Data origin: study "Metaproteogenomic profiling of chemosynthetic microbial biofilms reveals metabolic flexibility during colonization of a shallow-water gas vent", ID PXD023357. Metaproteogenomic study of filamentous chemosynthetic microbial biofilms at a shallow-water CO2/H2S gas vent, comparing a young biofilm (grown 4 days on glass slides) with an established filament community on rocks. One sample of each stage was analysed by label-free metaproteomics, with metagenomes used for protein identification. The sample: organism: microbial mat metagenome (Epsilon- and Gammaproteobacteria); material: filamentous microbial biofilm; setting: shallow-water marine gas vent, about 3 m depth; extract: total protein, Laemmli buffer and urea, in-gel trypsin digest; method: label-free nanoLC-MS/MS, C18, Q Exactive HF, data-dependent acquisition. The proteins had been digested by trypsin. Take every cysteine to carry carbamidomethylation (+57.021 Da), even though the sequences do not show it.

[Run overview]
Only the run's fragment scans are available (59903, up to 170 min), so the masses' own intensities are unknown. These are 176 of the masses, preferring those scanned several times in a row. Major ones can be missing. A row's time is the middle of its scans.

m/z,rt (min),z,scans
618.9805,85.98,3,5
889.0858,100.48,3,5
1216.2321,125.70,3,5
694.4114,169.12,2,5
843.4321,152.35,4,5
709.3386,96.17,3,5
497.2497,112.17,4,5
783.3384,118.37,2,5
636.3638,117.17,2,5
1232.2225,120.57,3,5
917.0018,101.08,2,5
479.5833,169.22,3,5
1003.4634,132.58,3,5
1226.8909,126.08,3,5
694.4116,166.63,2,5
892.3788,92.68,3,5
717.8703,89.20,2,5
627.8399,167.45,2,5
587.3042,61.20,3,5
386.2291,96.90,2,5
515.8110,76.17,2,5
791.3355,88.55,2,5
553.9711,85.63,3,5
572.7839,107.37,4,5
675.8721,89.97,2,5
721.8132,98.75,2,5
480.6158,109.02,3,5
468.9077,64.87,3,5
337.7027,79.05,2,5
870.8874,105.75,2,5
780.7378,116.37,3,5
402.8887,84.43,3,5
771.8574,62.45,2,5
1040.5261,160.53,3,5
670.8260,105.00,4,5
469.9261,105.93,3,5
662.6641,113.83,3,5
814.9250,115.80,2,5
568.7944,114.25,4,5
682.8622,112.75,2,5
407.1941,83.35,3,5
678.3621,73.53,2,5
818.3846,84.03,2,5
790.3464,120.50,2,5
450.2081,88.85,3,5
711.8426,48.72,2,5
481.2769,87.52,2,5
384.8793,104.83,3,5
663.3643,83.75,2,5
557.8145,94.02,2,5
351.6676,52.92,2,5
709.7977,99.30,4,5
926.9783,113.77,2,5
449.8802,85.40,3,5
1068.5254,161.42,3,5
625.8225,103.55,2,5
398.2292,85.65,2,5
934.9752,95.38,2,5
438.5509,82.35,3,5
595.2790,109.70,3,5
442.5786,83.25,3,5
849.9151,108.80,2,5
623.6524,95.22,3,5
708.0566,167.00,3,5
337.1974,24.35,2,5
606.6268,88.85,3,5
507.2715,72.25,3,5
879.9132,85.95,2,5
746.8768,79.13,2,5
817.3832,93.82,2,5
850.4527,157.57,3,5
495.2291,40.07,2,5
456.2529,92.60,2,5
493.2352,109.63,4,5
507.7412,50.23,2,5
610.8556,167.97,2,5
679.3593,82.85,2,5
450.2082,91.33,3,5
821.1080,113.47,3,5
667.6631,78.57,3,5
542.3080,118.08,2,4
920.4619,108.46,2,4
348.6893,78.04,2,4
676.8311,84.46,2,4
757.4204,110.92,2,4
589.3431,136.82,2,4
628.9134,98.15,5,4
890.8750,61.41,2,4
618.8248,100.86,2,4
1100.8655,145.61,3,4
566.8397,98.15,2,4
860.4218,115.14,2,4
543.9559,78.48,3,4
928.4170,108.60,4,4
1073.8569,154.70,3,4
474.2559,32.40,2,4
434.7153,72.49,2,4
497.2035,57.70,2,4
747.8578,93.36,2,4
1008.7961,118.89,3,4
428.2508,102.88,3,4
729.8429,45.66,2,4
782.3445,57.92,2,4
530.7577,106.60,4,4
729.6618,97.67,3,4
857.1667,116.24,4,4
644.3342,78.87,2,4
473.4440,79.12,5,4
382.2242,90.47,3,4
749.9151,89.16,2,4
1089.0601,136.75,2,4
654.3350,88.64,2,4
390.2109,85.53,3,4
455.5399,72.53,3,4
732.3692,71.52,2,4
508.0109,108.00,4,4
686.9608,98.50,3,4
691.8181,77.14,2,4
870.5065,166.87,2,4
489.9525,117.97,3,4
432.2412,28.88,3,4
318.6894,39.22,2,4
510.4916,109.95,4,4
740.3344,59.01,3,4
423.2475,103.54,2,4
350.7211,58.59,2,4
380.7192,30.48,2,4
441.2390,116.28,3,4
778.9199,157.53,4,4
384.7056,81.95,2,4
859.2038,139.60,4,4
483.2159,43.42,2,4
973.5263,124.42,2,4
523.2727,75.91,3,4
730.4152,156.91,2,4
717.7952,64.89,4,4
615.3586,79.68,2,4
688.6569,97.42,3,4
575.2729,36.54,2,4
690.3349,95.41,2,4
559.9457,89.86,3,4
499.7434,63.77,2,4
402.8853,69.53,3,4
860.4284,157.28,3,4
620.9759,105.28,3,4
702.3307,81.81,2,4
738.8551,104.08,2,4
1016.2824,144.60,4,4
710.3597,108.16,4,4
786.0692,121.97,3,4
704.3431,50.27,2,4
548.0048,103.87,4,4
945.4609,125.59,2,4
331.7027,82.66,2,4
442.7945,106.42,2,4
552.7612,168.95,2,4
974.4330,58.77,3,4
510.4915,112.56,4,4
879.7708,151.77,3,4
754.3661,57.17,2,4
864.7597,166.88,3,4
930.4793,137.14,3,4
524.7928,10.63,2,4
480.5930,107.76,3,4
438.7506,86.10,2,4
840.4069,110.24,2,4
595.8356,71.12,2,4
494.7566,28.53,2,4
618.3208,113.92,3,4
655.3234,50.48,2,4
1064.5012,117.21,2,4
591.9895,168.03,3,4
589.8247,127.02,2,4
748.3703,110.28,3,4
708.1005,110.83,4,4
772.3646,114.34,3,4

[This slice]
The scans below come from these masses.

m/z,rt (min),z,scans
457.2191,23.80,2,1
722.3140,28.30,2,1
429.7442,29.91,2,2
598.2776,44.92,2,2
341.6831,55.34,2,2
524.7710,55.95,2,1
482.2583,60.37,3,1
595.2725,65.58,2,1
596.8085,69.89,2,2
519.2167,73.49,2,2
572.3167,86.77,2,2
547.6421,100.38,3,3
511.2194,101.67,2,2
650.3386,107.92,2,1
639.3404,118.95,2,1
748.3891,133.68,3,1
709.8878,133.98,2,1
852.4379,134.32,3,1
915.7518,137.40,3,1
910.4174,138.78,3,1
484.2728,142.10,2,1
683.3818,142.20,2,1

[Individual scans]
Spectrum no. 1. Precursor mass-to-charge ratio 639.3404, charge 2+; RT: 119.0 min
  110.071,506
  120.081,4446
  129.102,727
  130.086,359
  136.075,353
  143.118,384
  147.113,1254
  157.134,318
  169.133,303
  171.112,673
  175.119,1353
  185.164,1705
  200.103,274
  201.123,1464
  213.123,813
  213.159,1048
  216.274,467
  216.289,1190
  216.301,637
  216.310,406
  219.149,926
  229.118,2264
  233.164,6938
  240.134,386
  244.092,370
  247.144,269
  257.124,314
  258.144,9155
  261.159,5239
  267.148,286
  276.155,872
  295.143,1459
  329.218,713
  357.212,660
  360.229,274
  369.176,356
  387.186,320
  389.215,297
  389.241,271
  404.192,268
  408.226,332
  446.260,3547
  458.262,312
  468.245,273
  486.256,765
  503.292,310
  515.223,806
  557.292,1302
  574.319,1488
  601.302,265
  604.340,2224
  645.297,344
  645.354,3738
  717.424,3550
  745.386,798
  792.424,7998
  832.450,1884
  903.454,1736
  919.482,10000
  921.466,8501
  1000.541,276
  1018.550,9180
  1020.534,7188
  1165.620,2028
Fragment ions:
147.11 → y1
276.16 → y2
389.24 → y3
446.26 → y4
574.32 → y5
645.35 → y6
792.42 → y7
921.47 → y8
1020.53 → y9
258.14 → b3
357.21 → b4
486.26 → b5
129.10 → y1-H2O
130.09 → y1-NH3
557.29 → y5-NH3
903.45 → y8-H2O
240.13 → b3-H2O
468.25 → b5-H2O
329.22 → a4
458.26 → a5
143.12 → internal GI-CO
171.11 → internal GI
185.16 → internal IV-CO
200.10 → internal AQ
201.12 → internal VE-CO
213.16 → internal IV
229.12 → internal VE
257.12 → internal AQG
404.19 → internal FAQG
120.08 → imm(F)
Call: SGIVEFAQGLEK
Conf.: firm, 99%
Close rivals: n/a

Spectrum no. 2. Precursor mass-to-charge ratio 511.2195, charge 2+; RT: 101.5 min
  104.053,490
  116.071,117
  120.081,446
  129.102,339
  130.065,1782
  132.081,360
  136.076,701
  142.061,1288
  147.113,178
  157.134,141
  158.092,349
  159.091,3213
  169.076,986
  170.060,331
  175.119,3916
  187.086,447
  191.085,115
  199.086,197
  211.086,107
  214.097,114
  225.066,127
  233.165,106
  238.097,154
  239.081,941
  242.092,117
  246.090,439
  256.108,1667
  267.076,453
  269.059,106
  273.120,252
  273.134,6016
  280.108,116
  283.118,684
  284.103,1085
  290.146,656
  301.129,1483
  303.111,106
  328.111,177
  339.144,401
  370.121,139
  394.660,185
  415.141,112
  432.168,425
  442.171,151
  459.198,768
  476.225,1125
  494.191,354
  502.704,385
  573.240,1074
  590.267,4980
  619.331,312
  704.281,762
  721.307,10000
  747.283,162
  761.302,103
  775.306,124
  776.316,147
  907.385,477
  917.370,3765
Fragment ions:
175.12 → y1
290.15 → y2
476.23 → y3
590.27 → y4
721.31 → y5
907.39 → y6
301.13 → b2
432.17 → b3
158.09 → y1-NH3
273.12 → y2-NH3
459.20 → y3-NH3
573.24 → y4-NH3
704.28 → y5-NH3
283.12 → b2-H2O
284.10 → b2-NH3
415.14 → b3-NH3
273.13 → a2
502.70 → prec-NH3++
246.09 → internal MN
104.05 → imm(M)
159.09 → imm(W)
Call: NWMNWDR
Conf.: firm, 99%
Close rivals: n/a

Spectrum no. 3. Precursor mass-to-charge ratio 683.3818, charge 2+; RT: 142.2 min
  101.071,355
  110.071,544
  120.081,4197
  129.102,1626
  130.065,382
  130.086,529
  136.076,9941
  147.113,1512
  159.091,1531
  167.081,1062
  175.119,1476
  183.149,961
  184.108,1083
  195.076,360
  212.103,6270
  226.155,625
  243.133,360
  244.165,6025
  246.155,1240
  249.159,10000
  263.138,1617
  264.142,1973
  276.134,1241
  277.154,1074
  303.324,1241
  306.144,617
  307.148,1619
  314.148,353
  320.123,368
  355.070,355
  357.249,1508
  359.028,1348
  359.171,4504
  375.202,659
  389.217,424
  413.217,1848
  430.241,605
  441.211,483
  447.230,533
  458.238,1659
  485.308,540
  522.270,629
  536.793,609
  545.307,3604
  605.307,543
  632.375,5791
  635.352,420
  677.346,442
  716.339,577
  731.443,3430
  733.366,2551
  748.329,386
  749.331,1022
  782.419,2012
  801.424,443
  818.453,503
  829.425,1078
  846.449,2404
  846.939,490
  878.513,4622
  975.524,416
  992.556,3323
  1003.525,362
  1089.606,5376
Fragment ions:
147.11 → y1
244.17 → y2
357.25 → y3
485.31 → y4
632.38 → y5
731.44 → y6
878.51 → y7
992.56 → y8
1089.61 → y9
545.31 → y9++
277.15 → b2
129.10 → y1-H2O
130.09 → y1-NH3
226.16 → y2-H2O
975.52 → y8-NH3
536.79 → y9-NH3++
249.16 → a2
184.11 → internal PN-CO
212.10 → internal PN
276.13 → internal FQ
359.17 → internal PNF
375.20 → internal VFQ
389.22 → internal FQL
458.24 → internal PNFV
522.27 → internal FVFQ
605.31 → internal PNFVF
733.37 → internal PNFVFQ
101.07 → imm(Q)
120.08 → imm(F)
136.08 → imm(Y)
Call: YIPNFVFQLPK
Conf.: firm, 99%
Close rivals: n/a

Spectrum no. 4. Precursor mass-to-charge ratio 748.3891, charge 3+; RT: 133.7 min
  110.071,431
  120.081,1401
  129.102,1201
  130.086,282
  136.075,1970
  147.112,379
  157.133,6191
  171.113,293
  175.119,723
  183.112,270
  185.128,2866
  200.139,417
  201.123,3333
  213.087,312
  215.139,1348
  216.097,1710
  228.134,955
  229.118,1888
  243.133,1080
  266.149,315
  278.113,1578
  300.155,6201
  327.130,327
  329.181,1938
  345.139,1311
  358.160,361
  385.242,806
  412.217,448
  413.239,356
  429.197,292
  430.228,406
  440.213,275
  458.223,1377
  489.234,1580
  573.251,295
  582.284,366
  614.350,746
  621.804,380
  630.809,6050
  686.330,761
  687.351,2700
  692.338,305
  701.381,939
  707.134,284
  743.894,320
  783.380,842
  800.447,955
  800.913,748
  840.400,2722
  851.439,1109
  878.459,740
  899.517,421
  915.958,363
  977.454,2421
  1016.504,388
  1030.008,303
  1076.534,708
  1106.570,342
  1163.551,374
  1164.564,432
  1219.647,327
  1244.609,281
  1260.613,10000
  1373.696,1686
Fragment ions:
175.12 → y1
783.38 → y6
840.40 → y7
977.45 → y8
489.23 → y8++
1076.53 → y9
1163.55 → y10
582.28 → y10++
1260.61 → y11
630.81 → y11++
1373.70 → y12
687.35 → y12++
743.89 → y13++
800.91 → y14++
851.44 → y15++
915.96 → y16++
1030.01 → y18++
185.13 → b2
300.16 → b3
413.24 → b4
621.80 → y11-H2O++
157.13 → a2
385.24 → a4
200.14 → internal NI-CO
201.12 → internal ID-CO
215.14 → internal IE-CO
216.10 → internal TN
228.13 → internal NI
229.12 → internal ID
243.13 → internal IE
327.13 → internal ETN-H2O
329.18 → internal TNI
345.14 → internal ETN
358.16 → internal DIE
458.22 → internal IETN
110.07 → imm(H)
120.08 → imm(F)
1164.56 → y10 isotope
Call: AIDIETNILPSVHGSCLFTR
Conf.: firm, 99%
Close rivals: n/a

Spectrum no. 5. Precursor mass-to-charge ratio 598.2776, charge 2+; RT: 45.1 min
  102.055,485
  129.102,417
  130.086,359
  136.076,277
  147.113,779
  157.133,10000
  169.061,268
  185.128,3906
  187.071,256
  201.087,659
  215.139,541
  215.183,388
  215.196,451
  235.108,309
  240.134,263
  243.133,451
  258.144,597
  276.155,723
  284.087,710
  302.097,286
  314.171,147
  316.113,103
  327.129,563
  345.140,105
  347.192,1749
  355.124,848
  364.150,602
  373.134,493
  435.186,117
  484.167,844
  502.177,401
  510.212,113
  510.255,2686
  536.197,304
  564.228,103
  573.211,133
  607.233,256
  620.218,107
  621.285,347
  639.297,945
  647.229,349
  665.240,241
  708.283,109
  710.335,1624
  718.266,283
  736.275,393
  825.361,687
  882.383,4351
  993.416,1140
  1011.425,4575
Fragment ions: no ion series assigned
Call: no peptide assigned

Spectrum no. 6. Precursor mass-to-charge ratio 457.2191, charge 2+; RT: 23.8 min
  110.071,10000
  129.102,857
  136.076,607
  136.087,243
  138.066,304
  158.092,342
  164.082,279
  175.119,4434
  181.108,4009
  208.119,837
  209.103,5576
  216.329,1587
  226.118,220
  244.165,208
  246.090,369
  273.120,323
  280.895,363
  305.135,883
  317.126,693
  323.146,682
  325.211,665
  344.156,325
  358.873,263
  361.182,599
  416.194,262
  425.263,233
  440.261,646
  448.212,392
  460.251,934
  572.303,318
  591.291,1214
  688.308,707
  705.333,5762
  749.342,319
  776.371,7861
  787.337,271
Fragment ions:
175.12 → y1
361.18 → y3
460.25 → y4
591.29 → y5
705.33 → y6
776.37 → y7
209.10 → b2
323.15 → b3
158.09 → y1-NH3
273.12 → y2-NH3
344.16 → y3-NH3
688.31 → y6-NH3
305.14 → b3-H2O
181.11 → a2
448.21 → prec-H2O++
246.09 → internal NM
317.13 → internal ANM
416.19 → internal ANMV
110.07 → imm(H)
Call: HANMVADR
Conf.: firm, 99%
Close rivals: n/a

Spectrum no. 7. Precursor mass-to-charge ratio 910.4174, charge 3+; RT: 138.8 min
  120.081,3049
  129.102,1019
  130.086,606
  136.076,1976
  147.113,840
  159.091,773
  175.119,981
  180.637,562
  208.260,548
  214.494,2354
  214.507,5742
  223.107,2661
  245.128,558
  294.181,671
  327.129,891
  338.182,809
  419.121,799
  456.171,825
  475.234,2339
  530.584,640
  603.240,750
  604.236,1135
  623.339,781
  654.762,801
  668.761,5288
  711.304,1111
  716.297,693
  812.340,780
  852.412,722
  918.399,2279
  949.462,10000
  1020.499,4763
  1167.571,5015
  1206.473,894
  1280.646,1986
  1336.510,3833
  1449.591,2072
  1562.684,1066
Fragment ions:
147.11 → y1
294.18 → y2
852.41 → y7
949.46 → y8
475.23 → y8++
1020.50 → y9
1167.57 → y10
1280.65 → y11
918.40 → b8
604.24 → b10++
1336.51 → b11
668.76 → b11++
1449.59 → b12
1562.68 → b13
129.10 → y1-H2O
130.09 → y1-NH3
716.30 → b12-H2O++
419.12 → internal CEE
456.17 → internal PDDQ
120.08 → imm(F)
Call: MSDADREICEELLFAPDDQSLFK
Conf.: good, 90%
Close rivals: n/a

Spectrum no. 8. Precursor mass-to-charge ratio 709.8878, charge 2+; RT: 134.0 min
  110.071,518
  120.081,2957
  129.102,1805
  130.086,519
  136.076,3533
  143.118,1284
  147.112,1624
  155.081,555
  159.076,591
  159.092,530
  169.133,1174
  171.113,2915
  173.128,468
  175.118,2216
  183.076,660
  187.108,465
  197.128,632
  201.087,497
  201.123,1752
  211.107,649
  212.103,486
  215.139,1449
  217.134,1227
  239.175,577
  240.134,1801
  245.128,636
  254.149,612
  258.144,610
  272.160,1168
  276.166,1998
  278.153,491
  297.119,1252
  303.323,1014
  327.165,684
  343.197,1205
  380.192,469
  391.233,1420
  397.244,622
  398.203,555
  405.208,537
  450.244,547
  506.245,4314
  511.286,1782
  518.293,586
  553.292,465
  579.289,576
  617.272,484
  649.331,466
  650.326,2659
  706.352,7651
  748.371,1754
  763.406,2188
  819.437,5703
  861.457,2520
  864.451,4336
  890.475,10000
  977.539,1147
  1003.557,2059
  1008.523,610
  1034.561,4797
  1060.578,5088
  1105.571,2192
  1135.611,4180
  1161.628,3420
Fragment ions:
175.12 → y1
276.17 → y2
405.21 → y3
518.29 → y4
649.33 → y5
706.35 → y6
819.44 → y7
890.48 → y8
1003.56 → y9
1060.58 → y10
1161.63 → y11
159.08 → b2
258.14 → b3
240.13 → b3-H2O
398.20 → b5-H2O
511.29 → b6-H2O
254.15 → internal TGI-H2O
272.16 → internal TGI
343.20 → internal TGIA
Call: ASVTGIALGMIETR
Conf.: firm, 99%
Close rivals: n/a

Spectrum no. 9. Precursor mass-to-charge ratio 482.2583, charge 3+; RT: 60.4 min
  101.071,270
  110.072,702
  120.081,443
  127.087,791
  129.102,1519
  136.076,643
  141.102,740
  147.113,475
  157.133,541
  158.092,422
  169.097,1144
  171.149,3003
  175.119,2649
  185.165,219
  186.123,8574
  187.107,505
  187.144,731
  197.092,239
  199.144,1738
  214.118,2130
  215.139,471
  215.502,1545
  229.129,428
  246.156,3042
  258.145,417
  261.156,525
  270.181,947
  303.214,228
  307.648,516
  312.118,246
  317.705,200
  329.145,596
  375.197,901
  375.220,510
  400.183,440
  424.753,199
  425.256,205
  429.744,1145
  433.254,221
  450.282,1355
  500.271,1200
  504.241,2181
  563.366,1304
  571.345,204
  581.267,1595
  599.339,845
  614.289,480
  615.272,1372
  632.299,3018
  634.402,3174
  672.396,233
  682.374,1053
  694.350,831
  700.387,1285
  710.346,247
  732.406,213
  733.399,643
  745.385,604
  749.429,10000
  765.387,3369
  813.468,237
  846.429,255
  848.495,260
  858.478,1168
Fragment ions:
175.12 → y1
246.16 → y2
375.20 → y3
504.24 → y4
632.30 → y5
745.39 → y6
846.43 → y7
258.15 → b2
500.27 → b4
599.34 → b5
700.39 → b6
813.47 → b7
158.09 → y1-NH3
229.13 → y2-NH3
614.29 → y5-H2O
615.27 → y5-NH3
307.65 → y5-H2O++
682.37 → b6-H2O
571.35 → a5
672.40 → a6
101.07 → imm(Q)
Call: KEEIVTLQET[Formyl]AR
Conf.: good, 90%
Close rivals: n/a

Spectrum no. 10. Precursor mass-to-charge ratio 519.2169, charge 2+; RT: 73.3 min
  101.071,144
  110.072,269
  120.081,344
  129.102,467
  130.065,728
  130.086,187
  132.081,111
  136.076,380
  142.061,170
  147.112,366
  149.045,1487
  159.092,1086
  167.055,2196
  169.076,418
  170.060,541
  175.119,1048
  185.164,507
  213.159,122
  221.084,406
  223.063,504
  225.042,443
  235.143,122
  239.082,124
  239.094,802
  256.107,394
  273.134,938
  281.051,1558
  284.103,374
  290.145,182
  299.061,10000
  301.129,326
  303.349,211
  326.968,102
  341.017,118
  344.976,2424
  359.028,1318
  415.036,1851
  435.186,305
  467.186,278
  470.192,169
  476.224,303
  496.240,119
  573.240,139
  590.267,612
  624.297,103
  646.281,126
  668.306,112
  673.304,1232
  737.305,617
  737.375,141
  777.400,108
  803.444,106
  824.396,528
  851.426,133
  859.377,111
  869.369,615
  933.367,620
Relative to scan 2, this peptide measures about 15.99 Da heavier. The peaks in common include that scan's b2, y1, y2, y3 and y4. Shifted by that mass: scan 2's y5 to 737.31.
Fragment ions:
175.12 → y1
290.15 → y2
476.22 → y3
590.27 → y4
737.31 → y5
301.13 → b2
573.24 → y4-NH3
673.30 → y5-CH4SO
284.10 → b2-NH3
273.13 → a2
159.09 → imm(W)
Call: NWM[Oxidation]NWDR
Conf.: good, 90%
Close rivals: n/a

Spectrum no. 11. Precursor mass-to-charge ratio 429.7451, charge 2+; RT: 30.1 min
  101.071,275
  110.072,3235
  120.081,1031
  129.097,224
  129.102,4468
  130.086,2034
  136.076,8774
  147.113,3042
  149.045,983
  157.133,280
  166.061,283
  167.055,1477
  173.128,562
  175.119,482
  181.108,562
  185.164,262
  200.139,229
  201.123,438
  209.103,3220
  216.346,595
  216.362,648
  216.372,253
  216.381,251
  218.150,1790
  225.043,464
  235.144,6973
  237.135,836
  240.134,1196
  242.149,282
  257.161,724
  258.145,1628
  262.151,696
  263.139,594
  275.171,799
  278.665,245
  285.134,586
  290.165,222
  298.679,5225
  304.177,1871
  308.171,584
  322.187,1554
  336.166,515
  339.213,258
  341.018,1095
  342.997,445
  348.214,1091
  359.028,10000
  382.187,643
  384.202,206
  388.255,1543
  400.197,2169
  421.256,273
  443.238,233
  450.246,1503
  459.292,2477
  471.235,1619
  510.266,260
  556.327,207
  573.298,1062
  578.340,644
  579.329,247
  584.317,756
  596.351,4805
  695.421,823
Fragment ions:
147.11 → y1
218.15 → y2
275.17 → y3
388.26 → y4
459.29 → y5
596.35 → y6
298.68 → y6++
263.14 → b2
400.20 → b3
471.24 → b4
584.32 → b5
129.10 → y1-H2O
130.09 → y1-NH3
200.14 → y2-H2O
201.12 → y2-NH3
257.16 → y3-H2O
258.15 → y3-NH3
579.33 → y6-NH3
290.17 → y6-NH3++
382.19 → b3-H2O
235.14 → a2
443.24 → a4
556.33 → a5
181.11 → internal HA-CO
209.10 → internal HA
242.15 → internal ALG
322.19 → internal HAL
110.07 → imm(H)
136.08 → imm(Y)
Call: VYHALGAK
Conf.: good, 95%
Close rivals: n/a

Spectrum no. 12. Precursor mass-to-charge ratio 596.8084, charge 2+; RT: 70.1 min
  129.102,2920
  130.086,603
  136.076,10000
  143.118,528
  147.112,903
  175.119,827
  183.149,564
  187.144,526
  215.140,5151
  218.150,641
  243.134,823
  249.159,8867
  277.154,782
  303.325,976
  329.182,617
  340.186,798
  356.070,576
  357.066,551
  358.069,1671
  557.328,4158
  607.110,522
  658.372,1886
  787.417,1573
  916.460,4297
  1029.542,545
Fragment ions:
147.11 → y1
218.15 → y2
557.33 → y5
658.37 → y6
787.42 → y7
916.46 → y8
1029.54 → y9
277.15 → b2
129.10 → y1-H2O
130.09 → y1-NH3
329.18 → y3-H2O
249.16 → a2
215.14 → internal LE-CO
243.13 → internal LE
340.19 → internal PLE
136.08 → imm(Y)
Call: YLEETPLEAK
Conf.: firm, 99%
Close rivals: n/a

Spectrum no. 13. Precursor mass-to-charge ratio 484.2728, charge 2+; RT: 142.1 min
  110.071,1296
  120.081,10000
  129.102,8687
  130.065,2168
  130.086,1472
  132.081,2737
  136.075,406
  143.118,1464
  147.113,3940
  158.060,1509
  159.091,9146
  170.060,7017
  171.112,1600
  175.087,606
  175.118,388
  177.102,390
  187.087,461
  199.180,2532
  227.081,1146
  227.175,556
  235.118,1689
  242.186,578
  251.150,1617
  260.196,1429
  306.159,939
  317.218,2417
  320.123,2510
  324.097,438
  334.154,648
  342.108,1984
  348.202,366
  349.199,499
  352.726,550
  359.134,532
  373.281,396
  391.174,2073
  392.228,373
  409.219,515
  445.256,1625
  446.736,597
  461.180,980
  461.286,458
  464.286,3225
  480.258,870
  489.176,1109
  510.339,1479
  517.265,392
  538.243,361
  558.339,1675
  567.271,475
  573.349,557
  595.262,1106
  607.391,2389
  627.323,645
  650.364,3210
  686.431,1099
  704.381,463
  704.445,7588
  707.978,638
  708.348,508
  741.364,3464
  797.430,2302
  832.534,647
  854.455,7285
Fragment ions:
147.11 → y1
260.20 → y2
317.22 → y3
464.29 → y4
650.36 → y5
797.43 → y6
854.46 → y7
171.11 → b2
708.35 → b6
129.10 → y1-H2O
130.09 → y1-NH3
242.19 → y2-H2O
143.12 → a2
391.17 → internal GFW
538.24 → internal GFWF
120.08 → imm(F)
159.09 → imm(W)
Call: LGFWFGIK
Conf.: firm, 99%
Close rivals: n/a

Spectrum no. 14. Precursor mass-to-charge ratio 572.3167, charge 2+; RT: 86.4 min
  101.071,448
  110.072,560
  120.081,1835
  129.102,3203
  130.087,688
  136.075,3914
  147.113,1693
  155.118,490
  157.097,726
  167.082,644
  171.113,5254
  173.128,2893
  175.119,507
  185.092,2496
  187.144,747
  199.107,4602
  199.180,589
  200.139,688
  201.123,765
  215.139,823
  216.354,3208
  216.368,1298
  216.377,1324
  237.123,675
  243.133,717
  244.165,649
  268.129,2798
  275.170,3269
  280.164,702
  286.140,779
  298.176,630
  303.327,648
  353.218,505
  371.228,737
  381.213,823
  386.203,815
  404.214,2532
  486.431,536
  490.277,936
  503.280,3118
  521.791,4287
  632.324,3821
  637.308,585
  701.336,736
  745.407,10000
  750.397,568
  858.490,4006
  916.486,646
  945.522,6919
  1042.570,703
Fragment ions:
147.11 → y1
275.17 → y3
404.21 → y4
503.28 → y5
632.32 → y6
745.41 → y7
858.49 → y8
945.52 → y9
1042.57 → y10
521.79 → y10++
199.11 → b2
286.14 → b3
129.10 → y1-H2O
130.09 → y1-NH3
200.14 → y2-H2O
201.12 → y2-NH3
386.20 → y4-H2O
268.13 → b3-H2O
381.21 → b4-H2O
171.11 → a2
157.10 → internal PS-CO
167.08 → internal PS-H2O
185.09 → internal PS
215.14 → internal LE-CO
243.13 → internal LE
280.16 → internal PSI-H2O
298.18 → internal PSI
Call: TPSILEVEGAK
Conf.: firm, 99%
Close rivals: n/a

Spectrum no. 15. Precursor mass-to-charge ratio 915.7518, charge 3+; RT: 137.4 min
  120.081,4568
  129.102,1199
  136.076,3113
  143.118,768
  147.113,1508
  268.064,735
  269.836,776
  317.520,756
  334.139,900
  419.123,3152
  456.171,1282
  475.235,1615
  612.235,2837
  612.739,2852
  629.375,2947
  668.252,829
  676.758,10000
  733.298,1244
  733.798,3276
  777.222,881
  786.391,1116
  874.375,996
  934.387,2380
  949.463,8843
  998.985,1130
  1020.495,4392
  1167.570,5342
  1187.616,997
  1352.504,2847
Compared with scan 7, the neutral mass is about 16.00 Da heavier. Shared peaks include that scan's y1, y8, y8++, y9 and y10. Moved by the same mass, divided by the ion's charge: scan 7's b8 to 934.39, b10++ to 612.24, b11 to 1352.50, b11++ to 676.76.
Fragment ions:
147.11 → y1
949.46 → y8
475.24 → y8++
1020.50 → y9
1167.57 → y10
934.39 → b8
612.24 → b10++
1352.50 → b11
676.76 → b11++
733.30 → b12++
129.10 → y1-H2O
419.12 → internal CEE
456.17 → internal PDDQ
120.08 → imm(F)
612.74 → b10++ isotope
Call: M[Oxidation]SDADREICEELLFAPDDQSLFK
Conf.: good, 90%
Close rivals: n/a

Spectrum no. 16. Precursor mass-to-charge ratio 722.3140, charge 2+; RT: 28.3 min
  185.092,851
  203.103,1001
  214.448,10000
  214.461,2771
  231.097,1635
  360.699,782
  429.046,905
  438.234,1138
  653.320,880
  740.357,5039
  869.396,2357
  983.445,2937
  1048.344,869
Fragment ions:
438.23 → y4
653.32 → y6
740.36 → y7
869.40 → y8
983.45 → y9
231.10 → b2
203.10 → a2
Call: ETTENESTNAGYK
Conf.: firm, 99%
Close rivals: n/a

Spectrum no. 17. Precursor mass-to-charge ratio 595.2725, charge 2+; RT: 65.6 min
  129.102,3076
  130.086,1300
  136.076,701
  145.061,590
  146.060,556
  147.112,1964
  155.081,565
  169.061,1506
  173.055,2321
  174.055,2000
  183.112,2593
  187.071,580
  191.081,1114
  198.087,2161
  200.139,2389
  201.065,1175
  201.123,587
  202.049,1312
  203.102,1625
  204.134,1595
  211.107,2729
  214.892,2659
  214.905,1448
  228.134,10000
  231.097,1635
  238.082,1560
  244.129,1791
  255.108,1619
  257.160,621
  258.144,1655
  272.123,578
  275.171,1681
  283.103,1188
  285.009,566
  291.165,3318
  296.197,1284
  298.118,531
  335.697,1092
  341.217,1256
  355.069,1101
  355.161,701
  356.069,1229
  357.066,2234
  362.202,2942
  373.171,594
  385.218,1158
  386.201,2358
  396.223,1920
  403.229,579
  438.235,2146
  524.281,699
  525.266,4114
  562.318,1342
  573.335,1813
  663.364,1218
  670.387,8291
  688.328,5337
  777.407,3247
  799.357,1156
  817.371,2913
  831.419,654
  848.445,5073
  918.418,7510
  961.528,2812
Fragment ions:
147.11 → y1
204.13 → y2
291.17 → y3
438.24 → y4
525.27 → y5
688.33 → y6
817.37 → y7
918.42 → y8
173.06 → b2
272.12 → b3
373.17 → b4
129.10 → y1-H2O
130.09 → y1-NH3
799.36 → y7-H2O
355.16 → b4-H2O
145.06 → a2
244.13 → a3
258.14 → internal GVT
136.08 → imm(Y)
Call: DGVTEYSFSGK
Conf.: firm, 99%
Close rivals: n/a

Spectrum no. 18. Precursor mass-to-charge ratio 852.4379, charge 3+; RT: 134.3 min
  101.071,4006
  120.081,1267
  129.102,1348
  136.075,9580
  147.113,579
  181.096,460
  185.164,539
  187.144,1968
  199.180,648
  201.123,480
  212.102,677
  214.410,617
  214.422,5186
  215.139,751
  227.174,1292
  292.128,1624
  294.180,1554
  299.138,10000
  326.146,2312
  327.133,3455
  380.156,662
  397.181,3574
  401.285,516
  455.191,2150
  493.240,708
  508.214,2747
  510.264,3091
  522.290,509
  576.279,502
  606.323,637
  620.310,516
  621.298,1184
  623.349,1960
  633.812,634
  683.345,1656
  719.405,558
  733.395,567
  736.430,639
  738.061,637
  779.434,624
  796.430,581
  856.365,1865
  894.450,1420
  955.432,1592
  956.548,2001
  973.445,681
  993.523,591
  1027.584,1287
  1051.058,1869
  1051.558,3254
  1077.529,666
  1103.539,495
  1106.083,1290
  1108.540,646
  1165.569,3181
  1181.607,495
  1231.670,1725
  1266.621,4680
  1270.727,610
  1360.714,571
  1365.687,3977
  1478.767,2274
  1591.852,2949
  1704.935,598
Fragment ions:
147.11 → y1
294.18 → y2
522.29 → y4
779.43 → y6
894.45 → y7
993.52 → y8
1108.54 → y9
1165.57 → y10
1266.62 → y11
633.81 → y11++
1365.69 → y12
683.35 → y12++
1478.77 → y13
1591.85 → y14
796.43 → y14++
1704.94 → y15
1051.06 → y19++
327.13 → b2
455.19 → b3
1077.53 → b9
129.10 → y1-H2O
1106.08 → y20-H2O++
299.14 → a2
199.18 → internal IL-CO
201.12 → internal VT
212.10 → internal PN
227.17 → internal IL
292.13 → internal YQ
326.15 → internal PNN
397.18 → internal PNNA
510.26 → internal PNNAI
623.35 → internal PNNAIL
101.07 → imm(Q)
120.08 → imm(F)
136.08 → imm(Y)
1051.56 → y19++ isotope
Call: YYQPNNAILIVTGDVDEKEVFK
Conf.: firm, 99%
Close rivals: n/a

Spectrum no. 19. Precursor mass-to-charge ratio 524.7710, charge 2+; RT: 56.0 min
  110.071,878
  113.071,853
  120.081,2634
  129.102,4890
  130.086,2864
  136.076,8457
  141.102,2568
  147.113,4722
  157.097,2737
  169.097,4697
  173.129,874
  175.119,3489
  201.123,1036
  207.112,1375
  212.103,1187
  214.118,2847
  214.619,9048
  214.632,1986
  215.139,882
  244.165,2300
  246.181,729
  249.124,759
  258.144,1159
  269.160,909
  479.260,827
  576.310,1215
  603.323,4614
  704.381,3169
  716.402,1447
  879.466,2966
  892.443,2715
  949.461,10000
Fragment ions:
147.11 → y1
246.18 → y2
704.38 → y6
892.44 → y8
949.46 → y9
157.10 → b2
214.12 → b3
130.09 → y1-NH3
129.10 → a2
Call: VGGMTEVEVK
Conf.: firm, 98%
Close rivals: n/a

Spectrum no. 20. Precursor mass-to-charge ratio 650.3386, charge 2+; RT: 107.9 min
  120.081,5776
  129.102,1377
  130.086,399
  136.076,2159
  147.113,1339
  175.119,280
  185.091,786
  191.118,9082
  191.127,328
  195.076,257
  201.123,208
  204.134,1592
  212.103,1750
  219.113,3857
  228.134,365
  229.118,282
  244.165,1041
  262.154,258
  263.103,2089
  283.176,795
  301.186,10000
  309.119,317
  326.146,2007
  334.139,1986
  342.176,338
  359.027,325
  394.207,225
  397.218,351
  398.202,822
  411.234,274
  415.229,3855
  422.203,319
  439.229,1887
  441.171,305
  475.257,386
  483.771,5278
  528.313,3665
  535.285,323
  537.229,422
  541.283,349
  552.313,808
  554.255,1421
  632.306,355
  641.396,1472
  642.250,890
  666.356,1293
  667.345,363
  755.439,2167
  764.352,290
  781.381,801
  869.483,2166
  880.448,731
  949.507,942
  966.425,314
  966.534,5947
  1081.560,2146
Fragment ions:
147.11 → y1
204.13 → y2
301.19 → y3
415.23 → y4
528.31 → y5
641.40 → y6
755.44 → y7
869.48 → y8
966.53 → y9
483.77 → y9++
1081.56 → y10
541.28 → y10++
219.11 → b2
334.14 → b3
129.10 → y1-H2O
130.09 → y1-NH3
283.18 → y3-H2O
397.22 → y4-H2O
398.20 → y4-NH3
949.51 → y9-NH3
475.26 → y9-NH3++
642.25 → b6-NH3
191.12 → a2
212.10 → internal PN
228.13 → internal NI
263.10 → internal FD
326.15 → internal PNN
342.18 → internal NNI
439.23 → internal PNNI
441.17 → internal DPNN
552.31 → internal PNNIL
666.36 → internal PNNILN
120.08 → imm(F)
Call: AFDPNNILNPGK
Conf.: firm, 99%
Close rivals: n/a

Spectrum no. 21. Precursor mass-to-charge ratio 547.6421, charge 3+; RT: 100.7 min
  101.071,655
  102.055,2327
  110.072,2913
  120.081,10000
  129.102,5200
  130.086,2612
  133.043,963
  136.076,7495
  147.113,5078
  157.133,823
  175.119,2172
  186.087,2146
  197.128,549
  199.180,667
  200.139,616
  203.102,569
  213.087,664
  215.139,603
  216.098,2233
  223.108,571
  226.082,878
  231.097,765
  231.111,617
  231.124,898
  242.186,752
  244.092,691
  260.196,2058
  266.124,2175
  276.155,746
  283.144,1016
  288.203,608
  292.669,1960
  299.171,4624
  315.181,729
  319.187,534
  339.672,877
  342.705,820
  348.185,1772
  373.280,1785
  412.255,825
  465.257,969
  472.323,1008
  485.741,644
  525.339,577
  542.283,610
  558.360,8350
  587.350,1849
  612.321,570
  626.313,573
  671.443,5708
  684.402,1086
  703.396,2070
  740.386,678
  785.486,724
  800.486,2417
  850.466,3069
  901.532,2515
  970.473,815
Fragment ions:
147.11 → y1
260.20 → y2
373.28 → y3
558.36 → y5
671.44 → y6
800.49 → y7
901.53 → y8
200.14 → b2
465.26 → b4
612.32 → b5
740.39 → b6
970.47 → b8
485.74 → b8++
542.28 → b9++
129.10 → y1-H2O
130.09 → y1-NH3
242.19 → y2-H2O
319.19 → b3-H2O
626.31 → b11-NH3++
186.09 → internal GQ
203.10 → internal TE-CO
213.09 → internal TE-H2O
231.10 → internal TE
266.12 → internal HQ
299.17 → internal IGQ
412.26 → internal IGQL
101.07 → imm(Q)
102.06 → imm(E)
110.07 → imm(H)
120.08 → imm(F)
Call: AKHQFQTEIGQLLK
Conf.: firm, 99%
Close rivals: n/a

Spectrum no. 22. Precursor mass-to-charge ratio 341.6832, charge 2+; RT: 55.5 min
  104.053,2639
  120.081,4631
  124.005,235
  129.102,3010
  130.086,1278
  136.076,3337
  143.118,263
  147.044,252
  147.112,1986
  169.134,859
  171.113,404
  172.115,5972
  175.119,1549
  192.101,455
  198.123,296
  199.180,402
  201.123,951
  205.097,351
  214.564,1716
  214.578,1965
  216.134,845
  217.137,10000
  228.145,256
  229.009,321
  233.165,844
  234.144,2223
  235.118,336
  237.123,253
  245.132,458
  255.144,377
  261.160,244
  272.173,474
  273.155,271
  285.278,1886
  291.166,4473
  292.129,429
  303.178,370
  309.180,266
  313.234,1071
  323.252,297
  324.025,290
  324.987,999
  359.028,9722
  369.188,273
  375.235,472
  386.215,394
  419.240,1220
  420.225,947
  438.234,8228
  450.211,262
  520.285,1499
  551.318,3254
Fragment ions: no ion series assigned
Call: none found

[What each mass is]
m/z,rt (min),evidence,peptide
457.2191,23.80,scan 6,HANMVADR
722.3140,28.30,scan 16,ETTENESTNAGYK
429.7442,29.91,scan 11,VYHALGAK
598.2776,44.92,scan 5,unassigned
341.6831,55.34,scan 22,unassigned
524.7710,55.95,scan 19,VGGMTEVEVK
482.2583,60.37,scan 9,KEEIVTLQET[Formyl]AR
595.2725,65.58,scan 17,DGVTEYSFSGK
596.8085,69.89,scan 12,YLEETPLEAK
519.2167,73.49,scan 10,NWM[Oxidation]NWDR
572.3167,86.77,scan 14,TPSILEVEGAK
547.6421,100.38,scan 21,AKHQFQTEIGQLLK
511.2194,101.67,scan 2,NWMNWDR
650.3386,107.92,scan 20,AFDPNNILNPGK
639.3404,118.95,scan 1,SGIVEFAQGLEK
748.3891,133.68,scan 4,AIDIETNILPSVHGSCLFTR
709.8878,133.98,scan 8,ASVTGIALGMIETR
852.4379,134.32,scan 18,YYQPNNAILIVTGDVDEKEVFK
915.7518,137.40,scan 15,M[Oxidation]SDADREICEELLFAPDDQSLFK
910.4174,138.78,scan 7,MSDADREICEELLFAPDDQSLFK
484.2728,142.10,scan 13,LGFWFGIK
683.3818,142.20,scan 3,YIPNFVFQLPK